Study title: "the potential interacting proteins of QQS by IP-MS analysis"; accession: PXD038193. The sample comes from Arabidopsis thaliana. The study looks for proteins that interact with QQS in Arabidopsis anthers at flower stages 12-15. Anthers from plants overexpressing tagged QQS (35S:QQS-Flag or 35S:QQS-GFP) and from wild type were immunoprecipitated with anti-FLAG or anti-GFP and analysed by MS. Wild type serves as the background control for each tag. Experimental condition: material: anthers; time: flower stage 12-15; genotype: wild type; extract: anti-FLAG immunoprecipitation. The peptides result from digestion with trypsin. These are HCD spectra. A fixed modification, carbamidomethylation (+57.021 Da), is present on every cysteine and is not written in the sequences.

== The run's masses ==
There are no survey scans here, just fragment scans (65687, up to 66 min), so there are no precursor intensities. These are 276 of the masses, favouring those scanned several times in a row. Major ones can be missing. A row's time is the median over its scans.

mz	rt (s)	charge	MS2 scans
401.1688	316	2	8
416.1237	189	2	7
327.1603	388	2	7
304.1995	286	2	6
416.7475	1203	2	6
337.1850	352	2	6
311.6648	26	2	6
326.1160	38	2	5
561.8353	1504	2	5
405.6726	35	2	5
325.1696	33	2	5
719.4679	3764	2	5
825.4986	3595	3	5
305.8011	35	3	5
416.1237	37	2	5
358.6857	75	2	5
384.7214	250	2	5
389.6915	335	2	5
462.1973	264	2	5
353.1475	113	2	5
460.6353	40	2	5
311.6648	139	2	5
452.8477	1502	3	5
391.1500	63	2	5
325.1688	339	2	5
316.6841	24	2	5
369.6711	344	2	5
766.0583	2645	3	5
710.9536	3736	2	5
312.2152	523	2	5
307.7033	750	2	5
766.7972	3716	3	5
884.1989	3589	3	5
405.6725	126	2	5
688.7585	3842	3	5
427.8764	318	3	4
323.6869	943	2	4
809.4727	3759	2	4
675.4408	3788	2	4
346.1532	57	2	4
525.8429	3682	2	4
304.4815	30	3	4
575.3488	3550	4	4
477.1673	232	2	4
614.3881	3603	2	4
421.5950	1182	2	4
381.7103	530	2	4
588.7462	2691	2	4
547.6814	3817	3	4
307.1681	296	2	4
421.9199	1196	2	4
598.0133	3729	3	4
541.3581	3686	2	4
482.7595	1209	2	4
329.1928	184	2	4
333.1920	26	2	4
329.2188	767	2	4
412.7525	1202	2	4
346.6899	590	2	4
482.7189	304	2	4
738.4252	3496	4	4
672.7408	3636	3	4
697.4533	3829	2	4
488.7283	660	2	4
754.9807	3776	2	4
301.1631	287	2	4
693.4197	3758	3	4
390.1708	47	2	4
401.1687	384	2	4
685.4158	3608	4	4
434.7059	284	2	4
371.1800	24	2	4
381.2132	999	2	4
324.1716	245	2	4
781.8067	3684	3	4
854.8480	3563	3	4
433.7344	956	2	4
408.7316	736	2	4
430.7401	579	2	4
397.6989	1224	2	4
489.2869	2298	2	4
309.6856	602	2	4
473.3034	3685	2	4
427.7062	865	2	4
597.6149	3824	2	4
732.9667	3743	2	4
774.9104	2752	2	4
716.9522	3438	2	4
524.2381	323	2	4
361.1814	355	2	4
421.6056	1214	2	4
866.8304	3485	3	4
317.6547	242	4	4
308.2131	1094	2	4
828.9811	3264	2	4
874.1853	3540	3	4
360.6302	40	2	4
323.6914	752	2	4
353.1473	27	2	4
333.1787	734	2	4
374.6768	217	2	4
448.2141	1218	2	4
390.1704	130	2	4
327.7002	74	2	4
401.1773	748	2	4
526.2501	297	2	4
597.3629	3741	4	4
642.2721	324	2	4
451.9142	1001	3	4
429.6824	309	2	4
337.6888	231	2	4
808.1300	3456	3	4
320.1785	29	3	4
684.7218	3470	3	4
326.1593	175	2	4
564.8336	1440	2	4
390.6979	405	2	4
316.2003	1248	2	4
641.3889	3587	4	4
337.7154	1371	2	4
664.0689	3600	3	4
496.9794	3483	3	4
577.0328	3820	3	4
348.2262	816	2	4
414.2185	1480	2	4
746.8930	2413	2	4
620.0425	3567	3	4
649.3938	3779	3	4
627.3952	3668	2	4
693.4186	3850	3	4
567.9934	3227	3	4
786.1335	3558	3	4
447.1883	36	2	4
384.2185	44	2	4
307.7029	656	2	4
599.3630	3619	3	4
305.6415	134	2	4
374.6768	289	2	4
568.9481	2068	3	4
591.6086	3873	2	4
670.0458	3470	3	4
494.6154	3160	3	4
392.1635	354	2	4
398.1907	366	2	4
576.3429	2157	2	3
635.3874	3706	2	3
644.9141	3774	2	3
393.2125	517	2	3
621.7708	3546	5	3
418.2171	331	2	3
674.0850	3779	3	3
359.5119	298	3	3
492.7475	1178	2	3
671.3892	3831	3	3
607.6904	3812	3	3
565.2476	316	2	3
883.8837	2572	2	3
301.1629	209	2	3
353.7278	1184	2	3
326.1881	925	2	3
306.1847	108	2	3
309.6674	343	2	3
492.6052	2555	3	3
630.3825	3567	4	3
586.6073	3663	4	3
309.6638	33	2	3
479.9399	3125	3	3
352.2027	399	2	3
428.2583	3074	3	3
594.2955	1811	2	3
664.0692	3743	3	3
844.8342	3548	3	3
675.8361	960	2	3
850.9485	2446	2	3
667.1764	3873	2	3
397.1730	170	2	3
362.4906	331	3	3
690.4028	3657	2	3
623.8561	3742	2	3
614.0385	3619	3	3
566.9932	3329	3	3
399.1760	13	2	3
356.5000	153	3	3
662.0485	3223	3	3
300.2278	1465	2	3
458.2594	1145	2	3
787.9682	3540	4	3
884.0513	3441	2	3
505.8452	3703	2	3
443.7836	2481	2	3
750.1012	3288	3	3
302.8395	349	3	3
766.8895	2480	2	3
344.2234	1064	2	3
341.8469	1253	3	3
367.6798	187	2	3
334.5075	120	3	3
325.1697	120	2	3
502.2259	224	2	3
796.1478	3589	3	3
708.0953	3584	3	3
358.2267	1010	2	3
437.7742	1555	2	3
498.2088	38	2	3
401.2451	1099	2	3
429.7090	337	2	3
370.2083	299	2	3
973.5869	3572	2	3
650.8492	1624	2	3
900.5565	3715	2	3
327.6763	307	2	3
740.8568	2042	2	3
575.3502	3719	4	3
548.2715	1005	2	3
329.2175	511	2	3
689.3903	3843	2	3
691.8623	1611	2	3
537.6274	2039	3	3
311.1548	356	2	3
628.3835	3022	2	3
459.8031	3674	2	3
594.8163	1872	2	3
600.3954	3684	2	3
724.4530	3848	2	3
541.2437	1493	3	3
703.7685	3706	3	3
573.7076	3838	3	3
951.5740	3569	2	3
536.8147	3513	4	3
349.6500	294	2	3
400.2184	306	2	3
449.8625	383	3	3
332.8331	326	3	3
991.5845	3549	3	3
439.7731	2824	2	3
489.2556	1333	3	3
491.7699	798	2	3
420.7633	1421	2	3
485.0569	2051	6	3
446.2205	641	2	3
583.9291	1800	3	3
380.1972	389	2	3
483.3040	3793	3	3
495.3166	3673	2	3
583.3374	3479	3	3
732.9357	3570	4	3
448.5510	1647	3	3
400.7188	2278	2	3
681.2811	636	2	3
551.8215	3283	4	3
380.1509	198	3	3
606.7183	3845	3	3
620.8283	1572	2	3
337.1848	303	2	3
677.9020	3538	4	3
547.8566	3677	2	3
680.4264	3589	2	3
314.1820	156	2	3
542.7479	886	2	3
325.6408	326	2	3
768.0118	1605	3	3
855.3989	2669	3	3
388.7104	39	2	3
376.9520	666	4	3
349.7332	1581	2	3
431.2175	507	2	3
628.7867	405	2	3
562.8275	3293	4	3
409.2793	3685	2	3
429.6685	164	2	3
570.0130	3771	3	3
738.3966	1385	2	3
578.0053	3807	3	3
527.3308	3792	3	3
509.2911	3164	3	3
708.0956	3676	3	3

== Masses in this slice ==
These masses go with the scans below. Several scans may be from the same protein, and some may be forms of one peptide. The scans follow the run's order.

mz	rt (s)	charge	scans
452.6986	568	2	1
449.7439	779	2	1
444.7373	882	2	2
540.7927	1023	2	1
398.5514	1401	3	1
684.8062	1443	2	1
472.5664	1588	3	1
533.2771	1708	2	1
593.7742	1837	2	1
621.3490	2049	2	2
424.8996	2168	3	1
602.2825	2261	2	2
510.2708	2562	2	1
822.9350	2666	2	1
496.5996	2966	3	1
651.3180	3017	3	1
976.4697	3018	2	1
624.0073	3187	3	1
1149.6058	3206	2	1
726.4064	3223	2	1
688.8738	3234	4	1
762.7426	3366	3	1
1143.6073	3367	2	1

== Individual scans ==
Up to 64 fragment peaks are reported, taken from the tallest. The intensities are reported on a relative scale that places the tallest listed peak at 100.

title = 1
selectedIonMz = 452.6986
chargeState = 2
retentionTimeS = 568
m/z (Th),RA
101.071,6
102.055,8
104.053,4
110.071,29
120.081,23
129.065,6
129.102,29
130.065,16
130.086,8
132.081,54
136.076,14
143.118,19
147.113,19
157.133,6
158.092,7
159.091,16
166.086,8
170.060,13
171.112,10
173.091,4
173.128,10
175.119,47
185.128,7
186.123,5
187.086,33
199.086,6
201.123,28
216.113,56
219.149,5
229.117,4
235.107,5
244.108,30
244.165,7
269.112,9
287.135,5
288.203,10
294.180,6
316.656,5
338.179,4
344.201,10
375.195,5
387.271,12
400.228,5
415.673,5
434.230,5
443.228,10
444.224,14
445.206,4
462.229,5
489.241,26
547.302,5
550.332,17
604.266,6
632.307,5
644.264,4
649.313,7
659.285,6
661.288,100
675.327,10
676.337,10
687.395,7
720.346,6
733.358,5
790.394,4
Peak annotations: [(175.119, "y1"), (375.195, "y3"), (489.241, "y4"), (604.266, "y5"), (661.288, "y6"), (244.108, "b2"), (158.092, "y1-NH3"), (287.135, "y2-NH3"), (644.264, "y6-NH3"), (415.673, "y7-NH3++"), (216.113, "a2"), (102.055, "E immonium"), (159.091, "W immonium")]
Peptide matches: {"GWGDNAER": 0.99}
Source protein: Sucrose synthase 1 (SUS1, P49040)

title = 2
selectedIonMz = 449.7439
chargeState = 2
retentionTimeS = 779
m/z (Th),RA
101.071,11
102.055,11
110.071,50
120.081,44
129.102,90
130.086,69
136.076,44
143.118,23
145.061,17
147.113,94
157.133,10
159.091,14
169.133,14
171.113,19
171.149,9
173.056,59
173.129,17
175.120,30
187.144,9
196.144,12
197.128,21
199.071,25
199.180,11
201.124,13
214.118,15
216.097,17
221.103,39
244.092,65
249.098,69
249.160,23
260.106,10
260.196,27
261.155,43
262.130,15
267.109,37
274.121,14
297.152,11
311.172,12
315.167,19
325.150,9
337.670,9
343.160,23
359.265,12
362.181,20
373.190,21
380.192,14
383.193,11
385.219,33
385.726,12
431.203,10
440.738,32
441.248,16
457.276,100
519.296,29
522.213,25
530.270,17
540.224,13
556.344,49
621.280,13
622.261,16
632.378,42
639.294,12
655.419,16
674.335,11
Peak annotations: [(147.113, "y1"), (260.196, "y2"), (359.265, "y3"), (519.296, "y4"), (632.378, "y5"), (385.219, "y6++"), (267.109, "b2"), (380.192, "b3"), (540.224, "b4"), (639.294, "b5"), (129.102, "y1-H2O"), (130.086, "y1-NH3"), (249.098, "b2-H2O"), (362.181, "b3-H2O"), (522.213, "b4-H2O"), (621.280, "b5-H2O"), (102.055, "a1"), (440.738, "precursor-H2O++"), (373.190, "int. LCV"), (110.071, "H immonium")]
Peptide matches: {"EHLCVLK": 0.99}
Source protein: Sucrose synthase 1 (SUS1, P49040) (or a close relative)

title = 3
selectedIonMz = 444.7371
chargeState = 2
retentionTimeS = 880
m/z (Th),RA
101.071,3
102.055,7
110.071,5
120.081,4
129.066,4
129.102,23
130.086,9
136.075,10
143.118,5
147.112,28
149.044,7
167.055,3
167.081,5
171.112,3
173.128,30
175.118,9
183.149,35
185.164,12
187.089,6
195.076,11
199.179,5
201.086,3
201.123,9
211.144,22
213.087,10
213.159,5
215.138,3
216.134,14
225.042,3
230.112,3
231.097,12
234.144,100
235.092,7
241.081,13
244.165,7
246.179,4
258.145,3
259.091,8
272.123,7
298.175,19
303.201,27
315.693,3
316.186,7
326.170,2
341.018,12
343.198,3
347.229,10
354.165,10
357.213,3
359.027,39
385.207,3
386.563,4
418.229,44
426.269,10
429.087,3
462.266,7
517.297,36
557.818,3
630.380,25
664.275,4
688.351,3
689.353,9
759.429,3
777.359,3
Peak annotations: [(147.112, "y1"), (246.179, "y2"), (303.201, "y3"), (418.229, "y4"), (517.297, "y5"), (630.380, "y6"), (315.693, "y6++"), (759.429, "y7"), (259.091, "b2"), (129.102, "y1-H2O"), (130.086, "y1-NH3"), (241.081, "b2-H2O"), (354.165, "b3-H2O"), (102.055, "a1"), (231.097, "a2"), (272.123, "int. VDG"), (385.207, "int. LVDG")]
Peptide matches: {"EELVDGVK": 0.99}
Source protein: Sucrose synthase 1 (SUS1, P49040)

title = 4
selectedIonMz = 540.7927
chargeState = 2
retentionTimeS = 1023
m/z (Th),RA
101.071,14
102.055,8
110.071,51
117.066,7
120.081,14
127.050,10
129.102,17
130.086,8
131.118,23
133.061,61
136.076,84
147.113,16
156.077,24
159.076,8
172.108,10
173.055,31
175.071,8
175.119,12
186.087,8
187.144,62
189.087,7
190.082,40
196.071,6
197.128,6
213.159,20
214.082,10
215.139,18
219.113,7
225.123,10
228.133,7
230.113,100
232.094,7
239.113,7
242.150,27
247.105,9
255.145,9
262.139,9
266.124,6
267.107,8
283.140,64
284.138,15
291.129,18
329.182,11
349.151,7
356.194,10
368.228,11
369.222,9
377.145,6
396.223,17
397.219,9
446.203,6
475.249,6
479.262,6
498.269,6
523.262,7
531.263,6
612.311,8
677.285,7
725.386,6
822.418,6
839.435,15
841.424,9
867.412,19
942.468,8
Peak annotations: [(156.077, "y1"), (284.138, "y2"), (397.219, "y3"), (498.269, "y4"), (612.311, "y5"), (725.386, "y6"), (839.435, "y7"), (242.150, "b2"), (356.194, "b3"), (266.124, "y2-H2O"), (267.107, "y2-NH3"), (822.418, "y7-NH3"), (475.249, "y8-H2O++"), (225.123, "b2-NH3"), (101.071, "Q immonium"), (110.071, "H immonium")]
Peptide matches: {"IQNLNTLQH": 0.99}
Source protein: Sucrose synthase 1 (SUS1, P49040) (or a close relative)

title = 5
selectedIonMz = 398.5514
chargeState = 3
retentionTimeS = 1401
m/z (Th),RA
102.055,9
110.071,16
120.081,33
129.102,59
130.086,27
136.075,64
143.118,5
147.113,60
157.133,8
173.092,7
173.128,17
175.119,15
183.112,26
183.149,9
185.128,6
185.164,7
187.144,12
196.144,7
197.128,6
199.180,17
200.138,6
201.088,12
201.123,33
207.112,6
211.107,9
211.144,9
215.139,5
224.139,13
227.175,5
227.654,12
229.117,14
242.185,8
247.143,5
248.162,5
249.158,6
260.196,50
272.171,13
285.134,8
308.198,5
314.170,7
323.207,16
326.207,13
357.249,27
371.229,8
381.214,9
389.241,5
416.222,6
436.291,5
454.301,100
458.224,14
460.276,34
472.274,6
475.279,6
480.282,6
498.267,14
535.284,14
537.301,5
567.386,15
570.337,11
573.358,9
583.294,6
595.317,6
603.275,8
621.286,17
Peak annotations: [(147.113, "y1"), (260.196, "y2"), (389.241, "y3"), (460.276, "y4"), (573.358, "y5"), (200.138, "b2"), (458.224, "b4"), (621.286, "b5"), (129.102, "y1-H2O"), (130.086, "y1-NH3"), (242.185, "y2-H2O"), (371.229, "y3-H2O"), (183.112, "b2-NH3"), (603.275, "b5-H2O"), (314.170, "int. LAE"), (102.055, "E immonium"), (136.075, "Y immonium")]
Peptide matches: {"KAEEYLAELK": 0.99}
Source protein: Sucrose synthase 1 (SUS1, P49040)

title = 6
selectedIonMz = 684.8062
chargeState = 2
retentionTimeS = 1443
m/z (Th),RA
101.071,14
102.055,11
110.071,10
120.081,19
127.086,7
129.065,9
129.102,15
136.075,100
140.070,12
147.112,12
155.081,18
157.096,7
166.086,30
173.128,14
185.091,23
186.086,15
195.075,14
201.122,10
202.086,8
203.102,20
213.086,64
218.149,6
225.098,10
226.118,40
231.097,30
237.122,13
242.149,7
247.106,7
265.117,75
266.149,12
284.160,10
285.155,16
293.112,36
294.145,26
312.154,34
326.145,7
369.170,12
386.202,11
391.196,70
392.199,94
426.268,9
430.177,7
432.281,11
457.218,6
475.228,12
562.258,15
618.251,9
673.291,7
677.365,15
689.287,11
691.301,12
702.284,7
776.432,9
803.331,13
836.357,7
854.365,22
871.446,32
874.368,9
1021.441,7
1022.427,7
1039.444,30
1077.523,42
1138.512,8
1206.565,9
Peak annotations: [(166.086, "y1"), (237.122, "y2"), (475.228, "y4"), (562.258, "y5"), (691.301, "y6"), (854.365, "y7"), (1039.444, "y9"), (1138.512, "y10"), (231.097, "b2"), (457.218, "y4-H2O"), (673.291, "y6-H2O"), (836.357, "y7-H2O"), (1021.441, "y9-H2O"), (213.086, "b2-H2O"), (312.154, "b3-H2O"), (102.055, "a1"), (203.102, "a2"), (285.155, "int. VGQ"), (326.145, "int. SHT"), (386.202, "int. TVGQ"), (101.071, "Q immonium"), (110.071, "H immonium"), (120.081, "F immonium"), (136.075, "Y immonium")]
Peptide matches: {"ETVGQYESHTAF": 0.99}
Source protein: Sucrose synthase 1 (SUS1, P49040)

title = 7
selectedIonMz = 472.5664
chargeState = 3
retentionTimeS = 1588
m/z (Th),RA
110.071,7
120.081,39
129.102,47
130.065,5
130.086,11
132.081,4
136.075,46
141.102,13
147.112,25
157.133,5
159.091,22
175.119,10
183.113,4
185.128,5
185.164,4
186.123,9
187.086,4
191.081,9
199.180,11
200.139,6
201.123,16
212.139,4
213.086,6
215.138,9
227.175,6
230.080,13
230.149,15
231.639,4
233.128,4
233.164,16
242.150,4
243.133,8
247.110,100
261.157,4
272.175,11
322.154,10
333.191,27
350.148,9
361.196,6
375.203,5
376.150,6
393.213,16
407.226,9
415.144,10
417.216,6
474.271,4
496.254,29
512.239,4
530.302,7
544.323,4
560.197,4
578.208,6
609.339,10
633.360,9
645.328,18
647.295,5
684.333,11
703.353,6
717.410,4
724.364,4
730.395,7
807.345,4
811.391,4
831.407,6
Peak annotations: [(147.112, "y1"), (333.191, "y2"), (496.254, "y3"), (609.339, "y4"), (724.364, "y5"), (811.391, "y6"), (512.239, "y8++"), (230.149, "b2"), (393.213, "b3"), (807.345, "b7"), (129.102, "y1-H2O"), (130.086, "y1-NH3"), (212.139, "b2-H2O"), (375.203, "b3-H2O"), (376.150, "int. YPD"), (415.144, "int. PDSD"), (136.075, "Y immonium"), (159.091, "W immonium")]
Peptide matches: {"TKYPDSDIYWK": 0.99}
Source protein: Sucrose synthase 1 (SUS1, P49040) (or a close relative)

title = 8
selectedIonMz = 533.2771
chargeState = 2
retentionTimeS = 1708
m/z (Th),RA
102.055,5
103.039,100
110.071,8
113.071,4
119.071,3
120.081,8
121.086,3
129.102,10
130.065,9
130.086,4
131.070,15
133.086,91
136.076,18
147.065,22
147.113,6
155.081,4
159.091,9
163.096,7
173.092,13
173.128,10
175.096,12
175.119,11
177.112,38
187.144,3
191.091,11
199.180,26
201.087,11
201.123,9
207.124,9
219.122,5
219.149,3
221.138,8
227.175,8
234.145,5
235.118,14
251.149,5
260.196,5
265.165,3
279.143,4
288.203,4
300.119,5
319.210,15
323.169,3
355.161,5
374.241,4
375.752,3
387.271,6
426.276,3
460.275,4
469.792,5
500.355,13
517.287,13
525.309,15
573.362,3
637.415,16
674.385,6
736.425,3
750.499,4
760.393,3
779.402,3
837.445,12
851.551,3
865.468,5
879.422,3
Relative to scan 5, this peptide measures about 128.09 Da lighter. The peaks in common include that scan's y1, y2, y4 and y5.
Peak annotations: [(147.113, "y1"), (260.196, "y2"), (460.275, "y4"), (573.362, "y5"), (736.425, "y6"), (865.468, "y7"), (201.087, "b2"), (129.102, "y1-H2O"), (130.086, "y1-NH3"), (173.092, "a2"), (102.055, "E immonium"), (136.076, "Y immonium")]
Peptide matches: {"AEEYLAELK": 0.90}
Source protein: Sucrose synthase 1 (SUS1, P49040)

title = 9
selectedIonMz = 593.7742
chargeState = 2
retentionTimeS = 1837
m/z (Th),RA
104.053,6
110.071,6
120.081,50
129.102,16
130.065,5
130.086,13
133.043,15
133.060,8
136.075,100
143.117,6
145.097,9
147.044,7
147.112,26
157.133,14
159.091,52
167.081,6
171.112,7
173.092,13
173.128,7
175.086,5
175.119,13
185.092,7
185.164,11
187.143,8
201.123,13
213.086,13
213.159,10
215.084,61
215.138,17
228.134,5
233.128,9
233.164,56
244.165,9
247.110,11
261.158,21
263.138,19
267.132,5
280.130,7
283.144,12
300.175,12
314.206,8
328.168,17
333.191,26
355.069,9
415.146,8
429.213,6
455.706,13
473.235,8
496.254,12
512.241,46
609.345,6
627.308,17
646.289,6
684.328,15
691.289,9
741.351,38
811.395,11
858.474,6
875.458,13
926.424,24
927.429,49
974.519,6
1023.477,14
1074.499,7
Against scan 7, this peptide measures about 229.14 Da lighter. The peaks in common include that scan's y1, y2, y3, y6 and y8++.
Peak annotations: [(147.112, "y1"), (333.191, "y2"), (496.254, "y3"), (811.395, "y6"), (926.424, "y7"), (1023.477, "y8"), (512.241, "y8++"), (691.289, "b6"), (129.102, "y1-H2O"), (130.086, "y1-NH3"), (233.128, "a2"), (415.146, "int. PDSD"), (136.075, "Y immonium"), (159.091, "W immonium")]
Peptide matches: {"YPDSDIYWK": 0.99}
Source protein: Sucrose synthase 1 (SUS1, P49040) (or a close relative)
Likely interfering peptide: IFWGGPGPNDK, 2+, precursor 594.30. Ions: b2 261.158, y4 473.235, y6 627.308, y7 684.328, y8 741.351, y9 927.429, y10 1074.499

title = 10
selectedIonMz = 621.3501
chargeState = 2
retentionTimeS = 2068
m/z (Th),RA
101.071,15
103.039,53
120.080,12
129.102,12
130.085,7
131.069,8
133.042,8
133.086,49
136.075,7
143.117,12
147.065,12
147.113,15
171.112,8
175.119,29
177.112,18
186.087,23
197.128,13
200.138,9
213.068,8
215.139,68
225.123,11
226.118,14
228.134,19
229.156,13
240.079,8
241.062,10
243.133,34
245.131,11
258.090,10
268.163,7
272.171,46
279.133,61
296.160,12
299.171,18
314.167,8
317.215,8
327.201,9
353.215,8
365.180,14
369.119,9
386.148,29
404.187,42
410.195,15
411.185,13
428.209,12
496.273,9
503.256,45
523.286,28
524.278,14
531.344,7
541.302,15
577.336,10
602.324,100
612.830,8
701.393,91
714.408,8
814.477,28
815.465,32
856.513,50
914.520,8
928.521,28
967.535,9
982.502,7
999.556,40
Peak annotations: [(175.119, "y1"), (404.187, "y4"), (503.256, "y5"), (602.324, "y6"), (701.393, "y7"), (814.477, "y8"), (928.521, "y9"), (999.556, "y10"), (243.133, "b2"), (314.167, "b3"), (428.209, "b4"), (541.302, "b5"), (225.123, "b2-H2O"), (296.160, "b3-H2O"), (411.185, "b4-NH3"), (523.286, "b5-H2O"), (215.139, "a2"), (612.830, "precursor-NH3++"), (186.087, "int. AN"), (200.138, "int. NL-CO"), (228.134, "int. NL"), (299.171, "int. LAN"), (327.201, "int. NLV")]
Peptide matches: {"ELANLVVVGGDR": 0.90}
Source protein: Sucrose synthase 1 (SUS1, P49040)

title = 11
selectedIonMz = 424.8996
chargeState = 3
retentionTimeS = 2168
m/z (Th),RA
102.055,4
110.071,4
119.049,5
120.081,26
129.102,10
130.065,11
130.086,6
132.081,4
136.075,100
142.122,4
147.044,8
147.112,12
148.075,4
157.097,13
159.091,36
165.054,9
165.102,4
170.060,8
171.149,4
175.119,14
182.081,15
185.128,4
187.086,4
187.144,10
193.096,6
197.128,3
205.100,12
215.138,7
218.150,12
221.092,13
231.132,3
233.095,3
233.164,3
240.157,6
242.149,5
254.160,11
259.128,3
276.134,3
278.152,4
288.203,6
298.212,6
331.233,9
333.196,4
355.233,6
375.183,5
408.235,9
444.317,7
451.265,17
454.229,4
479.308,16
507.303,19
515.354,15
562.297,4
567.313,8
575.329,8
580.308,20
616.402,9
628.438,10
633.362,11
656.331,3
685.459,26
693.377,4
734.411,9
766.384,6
Peak annotations: [(175.119, "y1"), (288.203, "y2"), (451.265, "y3"), (580.308, "y4"), (766.384, "y5"), (254.160, "b2"), (408.235, "b4"), (507.303, "b5"), (693.377, "b6"), (562.297, "y4-H2O"), (375.183, "y5-NH3++"), (479.308, "a5"), (102.055, "E immonium"), (136.075, "Y immonium"), (159.091, "W immonium")]
Peptide matches: {"PRPGVWEYLR": 0.99}
Source protein: Sucrose synthase 1 (SUS1, P49040)

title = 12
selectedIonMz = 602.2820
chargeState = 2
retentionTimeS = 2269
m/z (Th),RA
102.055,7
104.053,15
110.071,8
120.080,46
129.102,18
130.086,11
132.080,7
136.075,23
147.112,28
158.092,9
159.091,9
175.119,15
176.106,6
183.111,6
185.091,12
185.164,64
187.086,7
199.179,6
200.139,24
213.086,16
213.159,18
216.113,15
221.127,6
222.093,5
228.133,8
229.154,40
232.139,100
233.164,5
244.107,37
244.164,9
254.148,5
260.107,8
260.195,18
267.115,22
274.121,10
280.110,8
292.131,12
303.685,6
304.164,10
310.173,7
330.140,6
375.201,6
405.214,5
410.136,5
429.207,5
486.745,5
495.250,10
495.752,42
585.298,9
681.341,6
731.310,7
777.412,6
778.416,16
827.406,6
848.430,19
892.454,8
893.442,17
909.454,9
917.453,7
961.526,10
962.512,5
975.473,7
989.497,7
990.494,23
Peak annotations: [(147.112, "y1"), (310.173, "y2"), (681.341, "y5"), (909.454, "y7"), (410.136, "b3"), (129.102, "y1-H2O"), (130.086, "y1-NH3"), (267.115, "a2"), (102.055, "E immonium"), (104.053, "M immonium"), (136.075, "Y immonium")]
Peptide matches: {"MYDLIEEYK": 0.90}
Source protein: Sucrose synthase 1 (SUS1, P49040)

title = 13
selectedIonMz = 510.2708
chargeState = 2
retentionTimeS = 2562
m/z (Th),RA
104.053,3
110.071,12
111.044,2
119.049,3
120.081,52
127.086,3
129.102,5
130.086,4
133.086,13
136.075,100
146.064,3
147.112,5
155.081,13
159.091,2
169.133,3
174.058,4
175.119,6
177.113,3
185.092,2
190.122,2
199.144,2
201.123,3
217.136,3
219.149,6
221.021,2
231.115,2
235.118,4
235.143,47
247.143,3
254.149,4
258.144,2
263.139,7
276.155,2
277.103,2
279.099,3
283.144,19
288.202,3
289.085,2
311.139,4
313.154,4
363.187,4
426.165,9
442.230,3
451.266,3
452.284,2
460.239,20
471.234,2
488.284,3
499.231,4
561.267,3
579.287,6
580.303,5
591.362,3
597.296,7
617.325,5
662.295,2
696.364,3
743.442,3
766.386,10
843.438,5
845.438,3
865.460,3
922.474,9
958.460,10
Compared with scan 11, the neutral mass is about 253.15 Da lighter. The peaks in common include scan 11's y1, y2, y3, y4 and y5. Moved by the same mass: scan 11's b4 to 155.081 (b2 here), b5 to 254.149 (b3 here).
Peak annotations: [(175.119, "y1"), (288.202, "y2"), (451.266, "y3"), (580.303, "y4"), (766.386, "y5"), (865.460, "y6"), (922.474, "y7"), (155.081, "b2"), (254.149, "b3"), (127.086, "a2"), (136.075, "Y immonium"), (159.091, "W immonium")]
Peptide matches: {"PGVWEYLR": 0.95}
Source protein: Sucrose synthase 1 (SUS1, P49040)

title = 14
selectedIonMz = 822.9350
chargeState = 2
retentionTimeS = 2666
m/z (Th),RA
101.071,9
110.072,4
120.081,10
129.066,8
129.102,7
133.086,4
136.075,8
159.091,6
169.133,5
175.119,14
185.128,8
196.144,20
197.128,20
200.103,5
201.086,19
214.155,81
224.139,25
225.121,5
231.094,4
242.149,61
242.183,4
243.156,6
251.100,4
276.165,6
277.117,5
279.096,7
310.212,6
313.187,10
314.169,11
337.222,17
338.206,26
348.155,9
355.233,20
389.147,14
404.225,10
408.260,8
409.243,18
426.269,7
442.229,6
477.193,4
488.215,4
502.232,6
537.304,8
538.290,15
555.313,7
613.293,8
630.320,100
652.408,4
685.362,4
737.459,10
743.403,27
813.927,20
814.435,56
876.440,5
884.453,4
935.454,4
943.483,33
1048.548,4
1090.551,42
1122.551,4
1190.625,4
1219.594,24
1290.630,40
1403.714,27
Peak annotations: [(175.119, "y1"), (276.165, "y2"), (404.225, "y3"), (630.320, "y5"), (743.403, "y6"), (814.435, "y7"), (943.483, "y8"), (1090.551, "y9"), (1219.594, "y10"), (1290.630, "y11"), (1403.714, "y12"), (242.149, "b2"), (355.233, "b3"), (426.269, "b4"), (555.313, "b5"), (613.293, "y5-NH3"), (224.139, "b2-H2O"), (225.121, "b2-NH3"), (337.222, "b3-H2O"), (338.206, "b3-NH3"), (408.260, "b4-H2O"), (409.243, "b4-NH3"), (537.304, "b5-H2O"), (538.290, "b5-NH3"), (884.453, "b8-H2O"), (101.071, "a1"), (214.155, "a2"), (813.927, "precursor-H2O++"), (185.128, "int. IA"), (201.086, "int. AE"), (277.117, "int. EF"), (314.169, "int. IAE"), (348.155, "int. AEF"), (120.081, "F immonium")]
Peptide matches: {"QIIAEFEALPEQTR": 0.99}
Source protein: Sucrose synthase 1 (SUS1, P49040)

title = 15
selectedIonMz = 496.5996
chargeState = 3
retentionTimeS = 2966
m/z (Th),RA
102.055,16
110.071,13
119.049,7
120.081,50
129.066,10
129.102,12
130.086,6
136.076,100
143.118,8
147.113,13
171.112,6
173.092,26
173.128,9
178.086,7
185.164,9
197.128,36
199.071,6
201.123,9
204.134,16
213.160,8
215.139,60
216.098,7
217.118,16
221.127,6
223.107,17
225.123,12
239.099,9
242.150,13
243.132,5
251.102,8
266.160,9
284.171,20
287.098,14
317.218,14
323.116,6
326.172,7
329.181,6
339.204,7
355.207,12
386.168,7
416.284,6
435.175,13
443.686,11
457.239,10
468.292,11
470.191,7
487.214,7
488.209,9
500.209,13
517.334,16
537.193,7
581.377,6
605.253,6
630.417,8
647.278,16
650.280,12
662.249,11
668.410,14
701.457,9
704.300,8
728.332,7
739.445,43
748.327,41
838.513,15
Peak annotations: [(147.113, "y1"), (284.171, "y2"), (355.207, "y3"), (468.292, "y4"), (581.377, "y5"), (668.410, "y6"), (739.445, "y7"), (838.513, "y8"), (251.102, "b2"), (537.193, "b5"), (650.280, "b6"), (129.102, "y1-H2O"), (130.086, "y1-NH3"), (266.160, "y2-H2O"), (223.107, "a2"), (287.098, "int. DGN"), (110.071, "H immonium"), (136.076, "Y immonium")]
Peptide matches: {"YSDGNLVASLLAHK": 0.99}
Source protein: Sucrose synthase 1 (SUS1, P49040) (or a close relative)

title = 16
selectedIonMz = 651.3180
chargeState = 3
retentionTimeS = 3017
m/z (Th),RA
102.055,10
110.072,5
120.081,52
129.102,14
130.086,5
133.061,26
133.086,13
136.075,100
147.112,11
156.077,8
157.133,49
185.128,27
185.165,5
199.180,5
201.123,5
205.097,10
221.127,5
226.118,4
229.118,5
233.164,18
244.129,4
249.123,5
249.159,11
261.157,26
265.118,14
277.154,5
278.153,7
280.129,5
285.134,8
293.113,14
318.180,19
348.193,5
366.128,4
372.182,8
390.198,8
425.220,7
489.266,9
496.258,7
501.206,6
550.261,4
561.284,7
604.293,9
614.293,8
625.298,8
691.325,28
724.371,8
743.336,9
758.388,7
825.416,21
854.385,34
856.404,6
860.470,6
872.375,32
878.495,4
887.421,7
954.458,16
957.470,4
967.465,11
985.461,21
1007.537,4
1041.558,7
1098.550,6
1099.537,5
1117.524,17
Peak annotations: [(147.112, "y1"), (261.157, "y2"), (390.198, "y3"), (489.266, "y4"), (604.293, "y5"), (691.325, "y6"), (854.385, "y7"), (967.465, "y8"), (285.134, "b2"), (501.206, "b4"), (614.293, "b5"), (743.336, "b6"), (872.375, "b7"), (985.461, "b8"), (1098.550, "b9"), (129.102, "y1-H2O"), (130.086, "y1-NH3"), (244.129, "y2-NH3"), (957.470, "a8"), (201.123, "int. VE-CO"), (229.118, "int. VE"), (249.159, "int. LY-CO"), (277.154, "int. LY"), (366.128, "int. YSD"), (102.055, "E immonium"), (110.072, "H immonium"), (120.081, "F immonium"), (136.075, "Y immonium")]
Peptide matches: {"FHSEIEELLYSDVENK": 0.99}
Source protein: Sucrose synthase 1 (SUS1, P49040)

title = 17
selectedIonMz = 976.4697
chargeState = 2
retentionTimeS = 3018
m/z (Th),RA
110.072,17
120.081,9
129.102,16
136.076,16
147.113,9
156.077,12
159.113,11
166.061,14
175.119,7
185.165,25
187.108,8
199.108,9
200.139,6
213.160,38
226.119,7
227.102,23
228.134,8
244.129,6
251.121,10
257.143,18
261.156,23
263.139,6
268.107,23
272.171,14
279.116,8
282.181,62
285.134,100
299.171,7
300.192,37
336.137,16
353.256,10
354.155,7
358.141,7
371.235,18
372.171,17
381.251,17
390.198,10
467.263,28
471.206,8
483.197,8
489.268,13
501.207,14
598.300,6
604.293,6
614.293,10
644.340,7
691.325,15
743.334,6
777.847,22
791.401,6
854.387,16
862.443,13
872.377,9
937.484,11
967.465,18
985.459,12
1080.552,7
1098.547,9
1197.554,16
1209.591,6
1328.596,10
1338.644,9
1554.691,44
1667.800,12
Same neutral mass as scan 16, at another charge and at about the same time. The peaks in common include scan 16's y1, y2, y3, y4, y5, y6, y7 and y8.
Peak annotations: [(147.113, "y1"), (261.156, "y2"), (390.198, "y3"), (489.268, "y4"), (604.293, "y5"), (691.325, "y6"), (854.387, "y7"), (967.465, "y8"), (1080.552, "y9"), (1209.591, "y10"), (1338.644, "y11"), (1667.800, "y14"), (285.134, "b2"), (372.171, "b3"), (501.207, "b4"), (614.293, "b5"), (743.334, "b6"), (872.377, "b7"), (985.459, "b8"), (1098.547, "b9"), (129.102, "y1-H2O"), (244.129, "y2-NH3"), (354.155, "b3-H2O"), (483.197, "b4-H2O"), (257.143, "a2"), (110.072, "H immonium"), (120.081, "F immonium"), (136.076, "Y immonium")]
Peptide matches: {"FHSEIEELLYSDVENK": 0.99}
Source protein: Sucrose synthase 1 (SUS1, P49040)

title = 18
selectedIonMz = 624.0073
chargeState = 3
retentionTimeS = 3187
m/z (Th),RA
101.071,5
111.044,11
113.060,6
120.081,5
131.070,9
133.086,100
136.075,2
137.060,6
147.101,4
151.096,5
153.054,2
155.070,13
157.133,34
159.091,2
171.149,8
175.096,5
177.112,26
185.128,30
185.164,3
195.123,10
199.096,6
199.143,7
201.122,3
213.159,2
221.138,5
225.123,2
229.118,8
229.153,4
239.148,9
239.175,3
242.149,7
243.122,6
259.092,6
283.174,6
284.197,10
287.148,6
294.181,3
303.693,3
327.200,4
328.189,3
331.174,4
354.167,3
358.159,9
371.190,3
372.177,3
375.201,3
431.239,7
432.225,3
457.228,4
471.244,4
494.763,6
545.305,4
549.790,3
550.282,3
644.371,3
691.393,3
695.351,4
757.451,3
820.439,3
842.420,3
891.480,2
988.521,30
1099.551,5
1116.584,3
Peak annotations: [(294.181, "y2"), (431.239, "y3"), (691.393, "y5"), (820.439, "y6"), (891.480, "y7"), (988.521, "y8"), (494.763, "y8++"), (1116.584, "y9"), (185.128, "b2"), (284.197, "b3"), (1099.551, "y9-NH3"), (549.790, "y9-H2O++"), (550.282, "y9-NH3++"), (157.133, "a2"), (328.189, "int. VVE"), (354.167, "int. EEL-H2O"), (358.159, "int. VEE"), (371.190, "int. ELQ"), (372.177, "int. EEL"), (457.228, "int. VVEE"), (471.244, "int. VEEL"), (695.351, "int. PAEFLH"), (101.071, "Q immonium"), (120.081, "F immonium")]
Peptide matches: {"ALVVEELQPAEFLHFK": 0.99}
Source protein: Sucrose synthase 1 (SUS1, P49040)

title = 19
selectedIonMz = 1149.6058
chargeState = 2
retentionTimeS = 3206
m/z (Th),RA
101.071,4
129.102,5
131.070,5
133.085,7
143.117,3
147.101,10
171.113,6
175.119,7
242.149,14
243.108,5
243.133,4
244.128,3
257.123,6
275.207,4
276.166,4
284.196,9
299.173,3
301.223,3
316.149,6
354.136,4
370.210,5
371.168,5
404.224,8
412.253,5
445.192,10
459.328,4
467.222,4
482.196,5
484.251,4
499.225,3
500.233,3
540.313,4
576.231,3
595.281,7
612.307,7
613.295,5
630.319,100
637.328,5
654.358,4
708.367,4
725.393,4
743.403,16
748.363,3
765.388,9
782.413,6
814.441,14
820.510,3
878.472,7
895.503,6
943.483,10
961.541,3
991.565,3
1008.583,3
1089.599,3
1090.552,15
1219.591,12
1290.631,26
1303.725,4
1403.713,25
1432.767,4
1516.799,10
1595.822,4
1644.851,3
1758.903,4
Against scan 14, the neutral mass is about 653.34 Da heavier. Shared peaks include that scan's y5, y6, y7, y8, y9, y10, y11 and y12. Moved by the same mass: scan 14's b2 to 895.503 (b8 here), b3 to 1008.583 (b9 here).
Peak annotations: [(175.119, "y1"), (276.166, "y2"), (404.224, "y3"), (630.319, "y5"), (743.403, "y6"), (814.441, "y7"), (943.483, "y8"), (1090.552, "y9"), (1219.591, "y10"), (1290.631, "y11"), (1403.713, "y12"), (1516.799, "y13"), (1644.851, "y14"), (1758.903, "y15"), (171.113, "b2"), (284.196, "b3"), (412.253, "b4"), (540.313, "b5"), (654.358, "b6"), (782.413, "b7"), (895.503, "b8"), (1008.583, "b9"), (612.307, "y5-H2O"), (613.295, "y5-NH3"), (725.393, "y6-H2O"), (637.328, "b6-NH3"), (765.388, "b7-NH3"), (878.472, "b8-NH3"), (143.117, "a2"), (242.149, "int. LQ"), (243.108, "int. QN"), (257.123, "int. QQ"), (370.210, "int. LQQ"), (371.168, "int. QQN"), (484.251, "int. LQQN"), (499.225, "int. QQNQ"), (101.071, "Q immonium")]
Peptide matches: {"GILQQNQIIAEFEALPEQTR": 0.99}
Source protein: Sucrose synthase 1 (SUS1, P49040)

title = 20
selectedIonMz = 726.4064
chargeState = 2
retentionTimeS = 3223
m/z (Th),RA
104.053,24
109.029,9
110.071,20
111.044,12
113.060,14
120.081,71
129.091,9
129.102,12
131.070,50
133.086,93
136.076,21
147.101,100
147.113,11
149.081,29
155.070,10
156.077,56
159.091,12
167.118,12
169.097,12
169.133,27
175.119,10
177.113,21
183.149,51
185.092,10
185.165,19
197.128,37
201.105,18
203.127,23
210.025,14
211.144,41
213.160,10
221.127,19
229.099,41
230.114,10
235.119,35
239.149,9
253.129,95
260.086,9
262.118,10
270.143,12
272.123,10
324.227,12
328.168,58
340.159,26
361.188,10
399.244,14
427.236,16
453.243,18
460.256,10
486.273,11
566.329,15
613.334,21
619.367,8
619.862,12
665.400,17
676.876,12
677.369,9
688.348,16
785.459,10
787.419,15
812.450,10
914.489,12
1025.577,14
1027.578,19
Peak annotations: [(156.077, "y1"), (253.129, "y2"), (340.159, "y3"), (453.243, "y4"), (566.329, "y5"), (665.400, "y6"), (1025.577, "y9"), (676.876, "y12++"), (197.128, "b2"), (328.168, "b3"), (427.236, "b4"), (688.348, "b6"), (787.419, "b7"), (235.119, "y2-H2O"), (169.133, "a2"), (399.244, "a4"), (361.188, "int. VFN"), (460.256, "int. VFNV"), (104.053, "M immonium"), (110.071, "H immonium"), (120.081, "F immonium")]
Peptide matches: {"VPMVFNVVILSPH": 0.99}
Source protein: Sucrose synthase 1 (SUS1, P49040) (or a close relative)

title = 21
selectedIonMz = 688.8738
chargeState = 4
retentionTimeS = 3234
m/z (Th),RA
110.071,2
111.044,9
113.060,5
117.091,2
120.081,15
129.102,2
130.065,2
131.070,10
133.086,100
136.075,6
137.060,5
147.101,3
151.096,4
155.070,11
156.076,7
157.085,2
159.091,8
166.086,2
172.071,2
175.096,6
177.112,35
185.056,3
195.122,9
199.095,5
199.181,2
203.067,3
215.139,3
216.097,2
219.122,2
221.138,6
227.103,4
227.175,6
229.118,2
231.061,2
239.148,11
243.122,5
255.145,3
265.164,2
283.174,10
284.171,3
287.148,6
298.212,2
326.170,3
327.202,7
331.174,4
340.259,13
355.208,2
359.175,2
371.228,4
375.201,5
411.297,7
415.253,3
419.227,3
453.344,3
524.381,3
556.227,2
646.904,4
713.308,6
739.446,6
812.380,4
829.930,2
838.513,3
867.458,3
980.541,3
Peak annotations: [(284.171, "y2"), (355.208, "y3"), (739.446, "y7"), (838.513, "y8"), (829.930, "y16++"), (867.458, "b8"), (980.541, "b9"), (129.102, "y1-H2O"), (215.139, "a2"), (110.071, "H immonium"), (136.075, "Y immonium")]
Peptide matches: {"ELNGKPDLIIGNYSDGNLVASLLAHK as its M+1 isotope": 0.90}

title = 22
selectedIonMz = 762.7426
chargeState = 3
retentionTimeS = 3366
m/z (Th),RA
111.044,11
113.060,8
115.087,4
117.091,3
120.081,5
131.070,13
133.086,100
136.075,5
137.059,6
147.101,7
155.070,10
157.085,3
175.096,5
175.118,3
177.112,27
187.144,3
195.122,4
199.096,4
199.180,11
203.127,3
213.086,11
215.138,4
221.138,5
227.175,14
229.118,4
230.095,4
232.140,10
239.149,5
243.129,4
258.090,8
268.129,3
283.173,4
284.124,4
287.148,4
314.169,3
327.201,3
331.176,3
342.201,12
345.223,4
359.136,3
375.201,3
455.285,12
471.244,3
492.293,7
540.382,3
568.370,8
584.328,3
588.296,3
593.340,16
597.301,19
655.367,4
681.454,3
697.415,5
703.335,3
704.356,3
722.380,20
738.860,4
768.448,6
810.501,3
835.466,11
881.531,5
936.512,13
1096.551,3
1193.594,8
Peak annotations: [(175.118, "y1"), (232.140, "y2"), (345.223, "y3"), (492.293, "y4"), (593.340, "y5"), (722.380, "y6"), (835.466, "y7"), (936.512, "y8"), (1096.551, "y9"), (1193.594, "y10"), (597.301, "y10++"), (703.335, "y12++"), (738.860, "y13++"), (227.175, "b2"), (455.285, "b4"), (568.370, "b5"), (681.454, "b6"), (810.501, "b7"), (881.531, "b8"), (588.296, "y10-H2O++"), (199.180, "a2"), (284.124, "int. APD"), (314.169, "int. LEA"), (342.201, "int. LLD"), (359.136, "int. PCT"), (471.244, "int. DLLE"), (120.081, "F immonium")]
Peptide matches: {"LLLDLLEAPDPCTLETFLGR": 0.99}
Source protein: Sucrose synthase 1 (SUS1, P49040)

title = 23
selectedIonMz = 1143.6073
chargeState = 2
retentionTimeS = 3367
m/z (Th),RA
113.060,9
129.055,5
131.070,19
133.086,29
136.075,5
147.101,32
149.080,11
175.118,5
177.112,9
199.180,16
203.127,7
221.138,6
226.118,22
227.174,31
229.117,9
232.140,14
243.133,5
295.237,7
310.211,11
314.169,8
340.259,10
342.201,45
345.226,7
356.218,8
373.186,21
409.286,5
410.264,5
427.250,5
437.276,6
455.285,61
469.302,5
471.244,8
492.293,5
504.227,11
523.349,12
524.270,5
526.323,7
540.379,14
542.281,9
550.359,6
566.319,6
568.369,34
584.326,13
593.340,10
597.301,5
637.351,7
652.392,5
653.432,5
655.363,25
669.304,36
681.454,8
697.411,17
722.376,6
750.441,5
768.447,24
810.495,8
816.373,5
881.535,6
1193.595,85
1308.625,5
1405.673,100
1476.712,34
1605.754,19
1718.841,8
The same neutral mass as scan 22, at another charge and at about the same time. Recurring here: scan 22's y1, y2, y3, y4, y5, y6, y10 and y10++.
Peak annotations: [(175.118, "y1"), (232.140, "y2"), (345.226, "y3"), (492.293, "y4"), (593.340, "y5"), (722.376, "y6"), (1193.595, "y10"), (597.301, "y10++"), (1308.625, "y11"), (1405.673, "y12"), (1476.712, "y13"), (1605.754, "y14"), (1718.841, "y15"), (227.174, "b2"), (340.259, "b3"), (455.285, "b4"), (568.369, "b5"), (681.454, "b6"), (810.495, "b7"), (881.535, "b8"), (437.276, "b4-H2O"), (550.359, "b5-H2O"), (199.180, "a2"), (229.117, "int. LD"), (243.133, "int. LE"), (314.169, "int. LEA"), (342.201, "int. LLD"), (356.218, "int. LLE"), (471.244, "int. DLLE")]
Peptide matches: {"LLLDLLEAPDPCTLETFLGR": 0.99}
Source protein: Sucrose synthase 1 (SUS1, P49040)

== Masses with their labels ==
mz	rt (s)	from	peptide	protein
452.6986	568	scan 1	GWGDNAER	SUS1
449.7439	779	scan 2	EHLCVLK	SUS1 (or a close relative)
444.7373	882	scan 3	EELVDGVK	SUS1
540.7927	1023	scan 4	IQNLNTLQH	SUS1 (or a close relative)
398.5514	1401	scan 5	KAEEYLAELK	SUS1
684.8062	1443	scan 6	ETVGQYESHTAF	SUS1
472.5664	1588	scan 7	TKYPDSDIYWK	SUS1 (or a close relative)
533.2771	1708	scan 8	AEEYLAELK	SUS1
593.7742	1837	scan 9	YPDSDIYWK	SUS1 (or a close relative)
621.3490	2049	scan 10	ELANLVVVGGDR	SUS1
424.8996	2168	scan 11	PRPGVWEYLR	SUS1
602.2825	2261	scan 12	MYDLIEEYK	SUS1
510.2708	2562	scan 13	PGVWEYLR	SUS1
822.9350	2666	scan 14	QIIAEFEALPEQTR	SUS1
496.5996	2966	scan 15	YSDGNLVASLLAHK	SUS1 (or a close relative)
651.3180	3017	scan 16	FHSEIEELLYSDVENK	SUS1
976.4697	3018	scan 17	FHSEIEELLYSDVENK	SUS1
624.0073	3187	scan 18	ALVVEELQPAEFLHFK	SUS1
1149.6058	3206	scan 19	GILQQNQIIAEFEALPEQTR	SUS1
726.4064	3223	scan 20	VPMVFNVVILSPH	SUS1 (or a close relative)
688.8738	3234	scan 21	ELNGKPDLIIGNYSDGNLVASLLAHK as its M+1 isotope	-
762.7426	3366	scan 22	LLLDLLEAPDPCTLETFLGR	SUS1
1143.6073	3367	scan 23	LLLDLLEAPDPCTLETFLGR	SUS1

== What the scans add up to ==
- Scans 1, 2, 3, 4, 5, 6, 7, 8, 9, 10, 11, 12, 13, 14, 15, 16, 17, 18, 19, 20, 22 and 23: 20 peptides of Sucrose synthase 1 (SUS1, P49040). These scans cover residues 42-61, 92-101, 106-129, 200-208, 212-221, 241-248, 255-287, 415-428, 443-453, 491-502, 546-568, 602-613 and 629-637 of its 808 residues. 6 of the peptides could also come from a close relative.